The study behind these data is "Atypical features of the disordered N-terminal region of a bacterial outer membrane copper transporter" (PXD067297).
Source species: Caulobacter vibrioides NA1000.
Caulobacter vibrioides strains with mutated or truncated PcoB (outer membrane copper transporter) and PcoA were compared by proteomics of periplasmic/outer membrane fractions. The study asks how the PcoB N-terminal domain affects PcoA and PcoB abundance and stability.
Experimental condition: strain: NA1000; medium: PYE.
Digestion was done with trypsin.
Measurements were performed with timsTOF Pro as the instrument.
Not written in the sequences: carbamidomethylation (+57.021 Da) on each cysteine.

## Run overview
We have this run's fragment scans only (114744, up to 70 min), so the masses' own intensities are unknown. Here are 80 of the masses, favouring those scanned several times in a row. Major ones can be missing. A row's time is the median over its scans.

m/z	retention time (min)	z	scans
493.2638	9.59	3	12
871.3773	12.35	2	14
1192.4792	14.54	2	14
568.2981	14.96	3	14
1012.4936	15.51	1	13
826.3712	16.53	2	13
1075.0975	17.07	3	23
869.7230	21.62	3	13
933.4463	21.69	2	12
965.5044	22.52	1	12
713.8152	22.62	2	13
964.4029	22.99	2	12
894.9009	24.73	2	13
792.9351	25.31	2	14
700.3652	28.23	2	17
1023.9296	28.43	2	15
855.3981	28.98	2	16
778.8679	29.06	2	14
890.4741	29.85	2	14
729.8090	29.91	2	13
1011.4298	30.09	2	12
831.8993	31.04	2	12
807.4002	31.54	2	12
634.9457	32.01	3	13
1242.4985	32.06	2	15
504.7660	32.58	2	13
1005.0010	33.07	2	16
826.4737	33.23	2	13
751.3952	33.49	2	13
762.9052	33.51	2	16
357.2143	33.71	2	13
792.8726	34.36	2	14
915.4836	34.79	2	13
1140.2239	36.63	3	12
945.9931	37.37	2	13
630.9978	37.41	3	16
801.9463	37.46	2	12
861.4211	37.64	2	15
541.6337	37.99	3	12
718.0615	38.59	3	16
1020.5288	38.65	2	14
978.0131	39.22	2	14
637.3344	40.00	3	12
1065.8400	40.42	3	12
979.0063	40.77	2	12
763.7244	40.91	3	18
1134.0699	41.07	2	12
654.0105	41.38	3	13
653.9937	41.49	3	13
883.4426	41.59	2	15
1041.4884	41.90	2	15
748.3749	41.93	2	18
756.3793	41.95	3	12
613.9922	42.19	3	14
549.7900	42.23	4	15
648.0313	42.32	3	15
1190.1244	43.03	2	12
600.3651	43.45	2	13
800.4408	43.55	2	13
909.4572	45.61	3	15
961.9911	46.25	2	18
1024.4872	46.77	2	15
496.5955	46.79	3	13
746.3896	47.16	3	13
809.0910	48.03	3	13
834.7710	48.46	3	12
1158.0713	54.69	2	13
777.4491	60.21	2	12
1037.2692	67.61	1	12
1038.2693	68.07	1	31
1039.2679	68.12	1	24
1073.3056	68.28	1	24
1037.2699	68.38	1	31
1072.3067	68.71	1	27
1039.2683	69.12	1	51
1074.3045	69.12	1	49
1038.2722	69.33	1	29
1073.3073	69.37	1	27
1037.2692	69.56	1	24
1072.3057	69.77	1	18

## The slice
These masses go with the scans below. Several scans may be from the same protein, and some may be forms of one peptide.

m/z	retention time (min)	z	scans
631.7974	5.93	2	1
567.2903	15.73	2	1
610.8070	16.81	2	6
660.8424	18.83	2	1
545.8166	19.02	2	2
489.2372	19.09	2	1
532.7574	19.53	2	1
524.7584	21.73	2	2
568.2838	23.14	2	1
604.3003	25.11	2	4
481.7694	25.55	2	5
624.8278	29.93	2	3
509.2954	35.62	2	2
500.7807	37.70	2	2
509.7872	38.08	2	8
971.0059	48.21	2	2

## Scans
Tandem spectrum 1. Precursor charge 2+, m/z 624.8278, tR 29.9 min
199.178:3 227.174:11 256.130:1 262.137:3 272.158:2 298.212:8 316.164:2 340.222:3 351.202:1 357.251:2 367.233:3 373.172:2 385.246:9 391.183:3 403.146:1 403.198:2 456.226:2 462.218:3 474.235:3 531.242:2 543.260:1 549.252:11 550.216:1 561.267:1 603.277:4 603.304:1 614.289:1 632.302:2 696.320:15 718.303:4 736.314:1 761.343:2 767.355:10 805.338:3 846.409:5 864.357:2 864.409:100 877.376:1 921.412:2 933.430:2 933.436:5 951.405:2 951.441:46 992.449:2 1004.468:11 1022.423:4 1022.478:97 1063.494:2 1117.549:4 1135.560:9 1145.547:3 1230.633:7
What each peak is: a(2) 199.178; b(2) 227.174; internal ASP 256.130; y(2) 262.137; internal IAS 272.158; b(3) 298.212; internal PAF 316.164; a(4) 357.251; b(4)-H2O 367.233; y(3)-H2O 373.172; b(4) 385.246; y(3) 391.183; internal SAED 403.146; internal SPAF 403.198; y(4) 462.218; internal PAFSA 474.235; y(5)-H2O 531.242; y(5) 549.252; internal PAFSAE 603.277; y(6) 696.320; y(7) 767.355; y(8) 864.409; y(9)-H2O 933.430; y(9) 951.441; y(10)-H2O 1004.468; y(10) 1022.478; y(11)-H2O 1117.549; y(11) 1135.560
Suggested sequence: LIASPAFSAEDK (confident)

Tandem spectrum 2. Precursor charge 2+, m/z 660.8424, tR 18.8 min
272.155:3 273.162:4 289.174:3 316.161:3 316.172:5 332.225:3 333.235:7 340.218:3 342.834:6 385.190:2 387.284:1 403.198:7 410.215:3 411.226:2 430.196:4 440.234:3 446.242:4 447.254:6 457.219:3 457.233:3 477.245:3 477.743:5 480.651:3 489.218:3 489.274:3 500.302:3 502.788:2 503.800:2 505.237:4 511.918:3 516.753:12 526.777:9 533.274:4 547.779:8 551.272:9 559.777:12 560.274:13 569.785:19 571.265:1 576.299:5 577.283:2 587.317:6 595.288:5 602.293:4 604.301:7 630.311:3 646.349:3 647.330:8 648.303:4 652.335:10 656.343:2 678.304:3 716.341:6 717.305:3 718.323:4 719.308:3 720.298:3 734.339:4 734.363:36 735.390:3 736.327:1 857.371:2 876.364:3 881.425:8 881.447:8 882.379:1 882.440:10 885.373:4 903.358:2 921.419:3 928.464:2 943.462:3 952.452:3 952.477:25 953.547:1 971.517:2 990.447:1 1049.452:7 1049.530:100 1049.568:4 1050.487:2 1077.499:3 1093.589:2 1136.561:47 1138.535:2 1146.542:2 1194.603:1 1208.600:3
What each peak is: b(3) 272.155; y(3) 332.225; internal SPAF 403.198; y(4) 447.254; y(10)-NH3++ 516.753; y(11)-H2O++ 559.777; y(11)-NH3++ 560.274; y(5) 576.299; b(6) 587.317; y(12)-H2O++ 595.288; y(12)++ 604.301; y(6)-NH3 630.311; y(6) 647.330; parent-NH3++ 652.335; b(7)-H2O 656.343; y(7) 734.363; y(8) 881.425; y(9) 952.477; y(10) 1049.530; y(11) 1136.561
Suggested sequence: IASPAFSAEDKGK (confident)

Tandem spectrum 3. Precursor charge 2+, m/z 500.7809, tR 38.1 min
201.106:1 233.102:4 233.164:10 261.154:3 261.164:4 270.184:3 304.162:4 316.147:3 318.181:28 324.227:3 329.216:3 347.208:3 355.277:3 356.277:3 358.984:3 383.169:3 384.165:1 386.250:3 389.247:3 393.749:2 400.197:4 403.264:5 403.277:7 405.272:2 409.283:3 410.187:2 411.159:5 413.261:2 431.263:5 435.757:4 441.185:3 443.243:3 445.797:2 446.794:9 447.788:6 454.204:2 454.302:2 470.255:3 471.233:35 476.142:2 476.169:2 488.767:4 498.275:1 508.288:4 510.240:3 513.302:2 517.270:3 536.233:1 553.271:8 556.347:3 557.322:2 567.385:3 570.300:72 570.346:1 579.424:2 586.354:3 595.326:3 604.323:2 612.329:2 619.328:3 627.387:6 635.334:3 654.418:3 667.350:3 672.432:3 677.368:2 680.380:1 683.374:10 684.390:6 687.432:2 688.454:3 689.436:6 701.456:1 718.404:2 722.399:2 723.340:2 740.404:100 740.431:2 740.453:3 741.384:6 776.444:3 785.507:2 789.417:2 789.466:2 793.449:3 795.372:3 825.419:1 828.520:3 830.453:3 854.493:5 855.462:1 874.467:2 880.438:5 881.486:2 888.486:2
What each peak is: a(2) 233.164; b(2) 261.164; b(3) 318.181; y(4)-NH3 383.169; y(4) 400.197; b(4)-H2O 413.261; b(4) 431.263; y(5)-NH3 454.204; y(5) 471.233; y(6)-NH3 553.271; y(6) 570.300; y(7) 683.374; y(8) 740.404
Suggested sequence: FLGLVAAN[Ammonia-loss]GR (likely)

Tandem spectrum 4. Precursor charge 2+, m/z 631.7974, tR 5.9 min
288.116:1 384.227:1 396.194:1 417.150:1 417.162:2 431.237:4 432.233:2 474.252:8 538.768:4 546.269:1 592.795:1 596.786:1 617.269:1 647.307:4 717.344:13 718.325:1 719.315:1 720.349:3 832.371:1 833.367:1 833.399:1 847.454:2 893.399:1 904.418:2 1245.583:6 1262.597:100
What each peak is: a(3) 288.116; b(4) 417.162; y(4) 431.237; y(9)++ 474.252; y(10)++ 538.768; y(5) 546.269; y(6) 647.307; b(7) 717.344; b(8) 832.371; b(8) M+1 833.367; parent 1262.597
Suggested sequence: ADETKATDAGQR (probable)

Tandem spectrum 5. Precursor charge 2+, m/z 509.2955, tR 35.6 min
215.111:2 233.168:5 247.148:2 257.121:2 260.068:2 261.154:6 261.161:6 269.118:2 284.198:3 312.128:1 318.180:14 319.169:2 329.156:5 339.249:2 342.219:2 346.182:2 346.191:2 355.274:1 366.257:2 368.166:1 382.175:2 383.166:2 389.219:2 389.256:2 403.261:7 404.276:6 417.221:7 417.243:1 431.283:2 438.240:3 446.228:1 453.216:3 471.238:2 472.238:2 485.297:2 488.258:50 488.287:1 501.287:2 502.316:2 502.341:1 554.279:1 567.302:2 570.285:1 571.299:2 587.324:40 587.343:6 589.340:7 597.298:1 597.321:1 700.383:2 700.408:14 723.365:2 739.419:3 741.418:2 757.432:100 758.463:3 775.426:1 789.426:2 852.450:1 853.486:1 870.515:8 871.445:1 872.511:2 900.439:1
What each peak is: y(2)-NH3 215.111; a(2) 233.168; b(2) 261.161; internal LGL 284.198; b(3) 318.180; y(3)-NH3 329.156; y(3) 346.182; y(4) 417.221; y(5)-NH3 471.238; y(5) 488.258; y(6) 587.324; y(7) 700.408; y(8) 757.432; y(9)-NH3 853.486; y(9) 870.515
Suggested sequence: FLGLVAANGR (confident)

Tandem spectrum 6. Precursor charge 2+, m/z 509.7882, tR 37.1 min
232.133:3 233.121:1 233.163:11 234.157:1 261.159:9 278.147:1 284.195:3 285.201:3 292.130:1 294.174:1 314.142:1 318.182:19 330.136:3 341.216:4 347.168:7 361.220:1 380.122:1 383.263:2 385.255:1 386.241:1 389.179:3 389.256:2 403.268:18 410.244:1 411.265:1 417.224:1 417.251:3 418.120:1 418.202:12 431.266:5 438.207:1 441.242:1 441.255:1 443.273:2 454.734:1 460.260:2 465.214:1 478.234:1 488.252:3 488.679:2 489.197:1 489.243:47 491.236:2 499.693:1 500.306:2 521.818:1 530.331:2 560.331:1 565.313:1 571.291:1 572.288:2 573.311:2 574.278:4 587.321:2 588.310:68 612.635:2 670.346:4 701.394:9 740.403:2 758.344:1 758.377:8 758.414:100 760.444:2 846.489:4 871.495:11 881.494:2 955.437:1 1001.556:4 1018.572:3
Compared with scan 5, the neutral mass is about 0.99 Da heavier. The peaks in common include scan 5's b(2) and b(3). Moved by the same mass: scan 5's y(3) to 347.168, y(4) to 418.202, y(5) to 489.243, y(6) to 588.310, y(7) to 701.394.
What each peak is: a(2) 233.163; b(2) 261.159; internal LGL 284.195; b(3) 318.182; y(3)-NH3 330.136; internal GLVA 341.216; y(3) 347.168; internal LGLV 383.263; a(4) 403.268; y(4) 418.202; b(4) 431.266; y(5) 489.243; b(5) 530.331; y(6)-NH3 571.291; y(6) 588.310; y(7) 701.394; y(8) 758.414; y(9) 871.495; parent 1018.572
Suggested sequence: FLGLVAAN[Deamidated]GR (probable)

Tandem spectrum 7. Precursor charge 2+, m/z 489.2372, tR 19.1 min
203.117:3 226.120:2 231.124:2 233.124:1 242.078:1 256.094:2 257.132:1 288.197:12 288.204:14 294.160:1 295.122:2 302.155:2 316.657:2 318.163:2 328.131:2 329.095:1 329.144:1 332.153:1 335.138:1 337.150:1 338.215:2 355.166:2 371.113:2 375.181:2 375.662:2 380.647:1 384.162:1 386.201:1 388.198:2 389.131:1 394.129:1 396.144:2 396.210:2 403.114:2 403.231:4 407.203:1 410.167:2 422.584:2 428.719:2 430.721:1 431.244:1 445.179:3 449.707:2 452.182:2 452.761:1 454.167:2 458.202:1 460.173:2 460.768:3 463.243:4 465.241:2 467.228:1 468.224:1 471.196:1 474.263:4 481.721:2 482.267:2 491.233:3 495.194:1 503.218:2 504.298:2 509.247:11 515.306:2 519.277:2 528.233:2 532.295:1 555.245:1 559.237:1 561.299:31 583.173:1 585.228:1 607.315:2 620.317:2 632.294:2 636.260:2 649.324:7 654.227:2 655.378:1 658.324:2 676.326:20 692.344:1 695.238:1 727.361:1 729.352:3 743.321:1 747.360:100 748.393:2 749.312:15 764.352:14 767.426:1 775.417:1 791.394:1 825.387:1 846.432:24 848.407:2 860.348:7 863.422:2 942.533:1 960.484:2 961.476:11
What each peak is: a(2) 203.117; y(2) 288.204; b(3) 302.155; y(3)-NH3 386.201; internal DSAD 389.131; y(3) 403.231; y(4) 474.263; y(5) 561.299; y(6)-H2O 658.324; y(6) 676.326; y(7)-H2O 729.352; y(7) 747.360; y(8) 846.432
Suggested sequence: MVADSADLR (confident)

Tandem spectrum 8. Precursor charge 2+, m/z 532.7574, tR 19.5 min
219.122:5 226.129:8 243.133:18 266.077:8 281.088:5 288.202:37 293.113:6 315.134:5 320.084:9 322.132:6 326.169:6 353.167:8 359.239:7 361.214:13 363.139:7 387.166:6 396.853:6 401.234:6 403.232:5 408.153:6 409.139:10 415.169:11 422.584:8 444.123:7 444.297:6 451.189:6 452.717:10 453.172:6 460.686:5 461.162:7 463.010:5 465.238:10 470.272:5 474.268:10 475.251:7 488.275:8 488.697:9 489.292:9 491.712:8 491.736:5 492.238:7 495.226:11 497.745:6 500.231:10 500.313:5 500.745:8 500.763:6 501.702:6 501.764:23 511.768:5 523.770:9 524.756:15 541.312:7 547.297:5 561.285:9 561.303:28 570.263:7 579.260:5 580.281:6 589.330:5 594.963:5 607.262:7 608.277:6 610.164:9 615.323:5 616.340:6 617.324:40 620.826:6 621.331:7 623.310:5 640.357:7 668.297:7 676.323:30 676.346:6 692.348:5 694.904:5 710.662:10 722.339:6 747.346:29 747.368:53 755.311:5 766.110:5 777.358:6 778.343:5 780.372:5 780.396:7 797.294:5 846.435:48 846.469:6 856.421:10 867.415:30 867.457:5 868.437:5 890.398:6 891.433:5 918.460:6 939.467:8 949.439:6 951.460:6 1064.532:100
Relative to scan 7, this peptide measures about 87.04 Da heavier. Recurring here: that scan's y(2), y(3), y(4), y(5), y(6), y(7) and y(8).
What each peak is: y(2) 288.202; y(3) 403.232; y(4) 474.268; y(5) 561.303; y(6) 676.323; y(7) 747.368; y(8) 846.435; b(9) 890.398
Suggested sequence: AM[Oxidation]VADSADLR (confident)

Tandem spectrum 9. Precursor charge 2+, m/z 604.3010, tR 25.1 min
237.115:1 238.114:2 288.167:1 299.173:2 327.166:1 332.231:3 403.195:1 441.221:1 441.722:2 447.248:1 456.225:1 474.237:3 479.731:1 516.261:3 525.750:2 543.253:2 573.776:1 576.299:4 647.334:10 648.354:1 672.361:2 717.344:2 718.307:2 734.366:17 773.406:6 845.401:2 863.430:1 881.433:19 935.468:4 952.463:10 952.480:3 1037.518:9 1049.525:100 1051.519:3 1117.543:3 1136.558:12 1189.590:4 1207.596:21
Compared with scan 2, this peptide measures about 113.08 Da lighter. Shared peaks include scan 2's y(3), y(5), y(6), y(7), y(8), y(9), y(10) and y(11). Shifted by that mass: scan 2's b(6) to 474.237 (b(5) here).
What each peak is: b(3)-H2O 238.114; a(4) 299.173; b(4) 327.166; y(3) 332.231; internal SPAF 403.195; y(8)++ 441.221; b(5)-H2O 456.225; b(5) 474.237; y(10)-H2O++ 516.261; b(6)-H2O 543.253; y(5) 576.299; y(6) 647.334; y(7)-NH3 717.344; y(7) 734.366; y(8)-H2O 863.430; y(8) 881.433; y(9) 952.480; y(10) 1049.525; y(11) 1136.558; parent 1207.596
Suggested sequence: ASPAFSAEDKGK (confident)

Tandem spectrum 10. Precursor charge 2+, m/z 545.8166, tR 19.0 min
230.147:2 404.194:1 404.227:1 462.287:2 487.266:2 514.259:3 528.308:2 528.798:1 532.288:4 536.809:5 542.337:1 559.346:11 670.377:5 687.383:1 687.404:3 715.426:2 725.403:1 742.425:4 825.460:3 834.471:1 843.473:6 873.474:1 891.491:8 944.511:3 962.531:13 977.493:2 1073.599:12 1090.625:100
What each peak is: y(2)-H2O 230.147; internal AGFQ 404.194; b(4) 404.227; b(5) 532.288; parent-H2O++ 536.809; y(5) 559.346; y(6)-NH3 670.377; y(6) 687.404; b(7)-NH3 725.403; b(7) 742.425; b(8)-H2O 825.460; y(7) 834.471; b(8) 843.473; y(8) 891.491; b(9) 944.511; y(9) 962.531; parent 1090.625
Suggested sequence: KAGFQPLTTK (confident)

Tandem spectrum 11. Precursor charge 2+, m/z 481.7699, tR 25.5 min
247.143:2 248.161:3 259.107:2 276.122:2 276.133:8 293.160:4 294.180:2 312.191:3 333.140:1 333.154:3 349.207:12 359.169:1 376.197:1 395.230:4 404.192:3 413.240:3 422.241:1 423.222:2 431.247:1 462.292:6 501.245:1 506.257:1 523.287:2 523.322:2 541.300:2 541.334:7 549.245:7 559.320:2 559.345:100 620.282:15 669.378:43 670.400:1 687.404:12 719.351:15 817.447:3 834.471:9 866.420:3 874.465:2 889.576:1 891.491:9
Against scan 10, the neutral mass is about 128.09 Da lighter. Recurring here: that scan's y(5), y(6), y(7) and y(8). Shifted by that mass: scan 10's b(4) to 276.133 (b(3) here), b(5) to 404.192 (b(4) here).
What each peak is: y(2) 248.161; b(3) 276.133; internal PLT-H2O 294.180; internal PLT 312.191; internal GFQ 333.154; y(3) 349.207; a(4) 376.197; b(4) 404.192; internal PLTT 413.240; y(4) 462.292; b(5) 501.245; y(5)-H2O 541.334; y(5) 559.345; y(6) 687.404; y(7)-NH3 817.447; y(7) 834.471; y(8)-NH3 874.465; y(8) 891.491
Suggested sequence: AGFQPLTTK (confident)

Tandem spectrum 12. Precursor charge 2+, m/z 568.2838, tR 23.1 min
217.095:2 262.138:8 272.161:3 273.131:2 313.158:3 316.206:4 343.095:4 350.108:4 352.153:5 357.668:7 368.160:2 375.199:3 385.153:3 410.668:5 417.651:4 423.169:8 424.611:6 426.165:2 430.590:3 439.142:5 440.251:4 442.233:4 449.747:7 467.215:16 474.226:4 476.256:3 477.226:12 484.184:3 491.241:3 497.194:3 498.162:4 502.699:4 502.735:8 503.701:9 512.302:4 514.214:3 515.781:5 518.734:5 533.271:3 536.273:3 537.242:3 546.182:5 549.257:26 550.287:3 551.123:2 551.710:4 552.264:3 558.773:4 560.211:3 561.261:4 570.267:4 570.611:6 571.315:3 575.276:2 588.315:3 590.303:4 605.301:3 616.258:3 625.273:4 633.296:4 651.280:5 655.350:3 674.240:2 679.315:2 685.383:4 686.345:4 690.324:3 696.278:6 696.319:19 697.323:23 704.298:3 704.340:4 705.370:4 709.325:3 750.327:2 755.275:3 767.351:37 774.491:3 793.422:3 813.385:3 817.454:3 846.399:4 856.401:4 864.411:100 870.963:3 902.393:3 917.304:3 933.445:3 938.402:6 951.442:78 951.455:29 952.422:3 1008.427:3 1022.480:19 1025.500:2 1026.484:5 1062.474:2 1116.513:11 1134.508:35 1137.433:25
Against scan 1, this peptide measures about 113.09 Da lighter. Recurring here: that scan's y(2), y(5), y(6), y(7), y(8), y(9) and y(10). Shifted by that mass: scan 1's b(4) to 272.161 (b(3) here).
What each peak is: y(2) 262.138; b(3) 272.161; b(5) 440.251; y(9)-H2O++ 467.215; y(10)-H2O++ 502.735; y(5) 549.257; y(6) 696.319; y(7)-NH3 750.327; y(7) 767.351; y(8)-H2O 846.399; y(8) 864.411; y(9) 951.442; y(10) 1022.480
Suggested sequence: IASPAFSAEDK (confident)

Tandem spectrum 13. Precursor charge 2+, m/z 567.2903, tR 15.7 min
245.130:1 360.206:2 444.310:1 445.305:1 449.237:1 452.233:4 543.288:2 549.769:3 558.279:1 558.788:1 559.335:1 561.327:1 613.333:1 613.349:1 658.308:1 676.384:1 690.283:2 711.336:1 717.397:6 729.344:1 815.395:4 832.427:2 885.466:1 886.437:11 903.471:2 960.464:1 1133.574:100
Against scan 7, the neutral mass is about 156.11 Da heavier. Moved by the same mass: scan 7's y(2) to 444.310 (y(3) here), y(3) to 559.335 (y(4) here), y(5) to 717.397 (y(6) here), y(6) to 832.427 (y(7) here), y(7) to 903.471 (y(8) here).
What each peak is: y(3) 444.310; y(8)++ 452.233; parent-H2O++ 558.279; parent-NH3++ 558.788; y(4) 559.335; y(5)-NH3 613.349; b(7) 690.283; y(6) 717.397; y(7)-NH3 815.395; y(7) 832.427; y(8)-H2O 885.466; y(8)-NH3 886.437; y(8) 903.471; parent 1133.574
Suggested sequence: MVADSADLRR (confident)

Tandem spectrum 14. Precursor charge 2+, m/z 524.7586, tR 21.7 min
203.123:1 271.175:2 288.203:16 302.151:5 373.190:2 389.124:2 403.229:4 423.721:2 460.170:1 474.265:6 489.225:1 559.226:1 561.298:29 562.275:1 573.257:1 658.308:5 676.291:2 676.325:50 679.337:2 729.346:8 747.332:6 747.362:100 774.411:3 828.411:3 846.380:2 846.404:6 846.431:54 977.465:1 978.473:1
Compared with scan 8, this peptide measures about 16.00 Da lighter. Recurring here: scan 8's y(2), y(3), y(4), y(5), y(6), y(7) and y(8).
What each peak is: y(2)-NH3 271.175; y(2) 288.203; b(3) 302.151; b(4) 373.190; y(3) 403.229; y(8)++ 423.721; y(4) 474.265; y(5) 561.298; y(6)-H2O 658.308; y(6) 676.325; y(7)-H2O 729.346; y(7) 747.362; y(8)-H2O 828.411; y(8) 846.431; y(9) 977.465; y(9) M+1 978.473
Suggested sequence: AMVADSADLR (confident)

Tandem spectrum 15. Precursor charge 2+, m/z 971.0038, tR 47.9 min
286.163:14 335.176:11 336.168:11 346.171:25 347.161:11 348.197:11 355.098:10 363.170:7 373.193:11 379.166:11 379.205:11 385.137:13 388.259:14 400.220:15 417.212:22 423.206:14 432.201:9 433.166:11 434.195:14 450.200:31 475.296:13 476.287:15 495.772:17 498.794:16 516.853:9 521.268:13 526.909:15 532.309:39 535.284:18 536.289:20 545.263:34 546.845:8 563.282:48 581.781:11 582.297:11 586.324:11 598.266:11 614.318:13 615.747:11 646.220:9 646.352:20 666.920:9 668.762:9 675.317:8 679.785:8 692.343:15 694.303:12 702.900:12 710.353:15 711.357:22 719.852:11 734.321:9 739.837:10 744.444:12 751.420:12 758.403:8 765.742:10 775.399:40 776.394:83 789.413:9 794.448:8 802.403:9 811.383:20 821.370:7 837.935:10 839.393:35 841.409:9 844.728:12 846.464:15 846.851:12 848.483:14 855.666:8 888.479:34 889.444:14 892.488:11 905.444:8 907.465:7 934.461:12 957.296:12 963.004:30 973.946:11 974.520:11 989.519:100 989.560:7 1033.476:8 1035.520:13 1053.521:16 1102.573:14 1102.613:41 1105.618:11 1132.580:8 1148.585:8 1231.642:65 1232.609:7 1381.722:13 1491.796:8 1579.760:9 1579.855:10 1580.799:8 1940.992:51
What each peak is: a(3) 335.176; b(3) 363.170; y(3) 388.259; internal AQSL 400.220; b(4)-NH3 433.166; b(4) 450.200; y(4) 475.296; y(5) 532.309; a(5) 535.284; b(5)-H2O 545.263; b(5) 563.282; y(6) 646.352; b(6)-H2O 692.343; b(6) 710.353; y(7) 775.399; b(7)-H2O 821.370; b(7) 839.393; y(8) 888.479; b(8)-H2O 934.461; y(9) 989.519; b(9)-H2O 1035.520; b(9) 1053.521; y(10) 1102.613; b(10)-H2O 1148.585; y(11) 1231.642; y(13) 1491.796; parent 1940.992
Suggested sequence: YAQSLFELTIENGSLQK (confident)

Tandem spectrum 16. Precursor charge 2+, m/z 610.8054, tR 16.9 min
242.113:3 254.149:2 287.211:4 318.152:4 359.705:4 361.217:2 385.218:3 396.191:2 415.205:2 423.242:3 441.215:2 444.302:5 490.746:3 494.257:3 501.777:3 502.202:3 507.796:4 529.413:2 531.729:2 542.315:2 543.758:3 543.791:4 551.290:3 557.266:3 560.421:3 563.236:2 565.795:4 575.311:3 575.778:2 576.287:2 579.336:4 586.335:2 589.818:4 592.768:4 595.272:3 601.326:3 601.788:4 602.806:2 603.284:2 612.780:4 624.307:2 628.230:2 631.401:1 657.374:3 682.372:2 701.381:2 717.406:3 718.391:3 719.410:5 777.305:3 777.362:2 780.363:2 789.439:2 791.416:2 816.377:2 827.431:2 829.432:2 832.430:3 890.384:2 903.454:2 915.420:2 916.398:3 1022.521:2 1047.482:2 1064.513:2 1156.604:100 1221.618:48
Against scan 8, this peptide measures about 156.10 Da heavier. Recurring here: that scan's b(9). Shifted by that mass: that scan's y(2) to 444.302 (y(3) here), y(5) to 717.406 (y(6) here), y(6) to 832.430 (y(7) here), y(7) to 903.454 (y(8) here).
What each peak is: b(3)-CH4SO 254.149; b(3) 318.152; y(3) 444.302; y(9)++ 501.777; y(4)-NH3 542.315; y(6) 717.406; b(8) 777.305; y(7) 832.430; b(9) 890.384; y(8) 903.454
Suggested sequence: AM[Oxidation]VADSADLRR (probable)

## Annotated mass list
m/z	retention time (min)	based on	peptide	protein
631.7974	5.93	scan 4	ADETKATDAGQR	atpH
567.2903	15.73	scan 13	MVADSADLRR	atpH
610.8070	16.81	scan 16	AM[Oxidation]VADSADLRR	atpH
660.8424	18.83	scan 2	IASPAFSAEDKGK	atpH
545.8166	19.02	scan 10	KAGFQPLTTK	atpH
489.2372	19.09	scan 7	MVADSADLR	atpH
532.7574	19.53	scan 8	AM[Oxidation]VADSADLR	atpH
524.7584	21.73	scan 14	AMVADSADLR	atpH
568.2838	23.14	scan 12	IASPAFSAEDK	atpH
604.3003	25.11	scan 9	ASPAFSAEDKGK	atpH
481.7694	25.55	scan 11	AGFQPLTTK	atpH
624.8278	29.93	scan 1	LIASPAFSAEDK	atpH
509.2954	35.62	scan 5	FLGLVAANGR	atpH
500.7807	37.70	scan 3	FLGLVAAN[Ammonia-loss]GR (uncertain)	atpH, if the peptide is right
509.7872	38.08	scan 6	FLGLVAAN[Deamidated]GR	atpH
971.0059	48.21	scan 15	YAQSLFELTIENGSLQK	atpH

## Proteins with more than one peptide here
- Scans 1, 2, 4, 5, 6, 7, 8, 9, 10, 11, 12, 13, 14, 15 and 16: 13 peptides of ATP synthase subunit delta (atpH, B8H5I3). These scans cover residues 2-30, 40-64 and 72-91 of its 184 residues. Scan 3 may belong here too.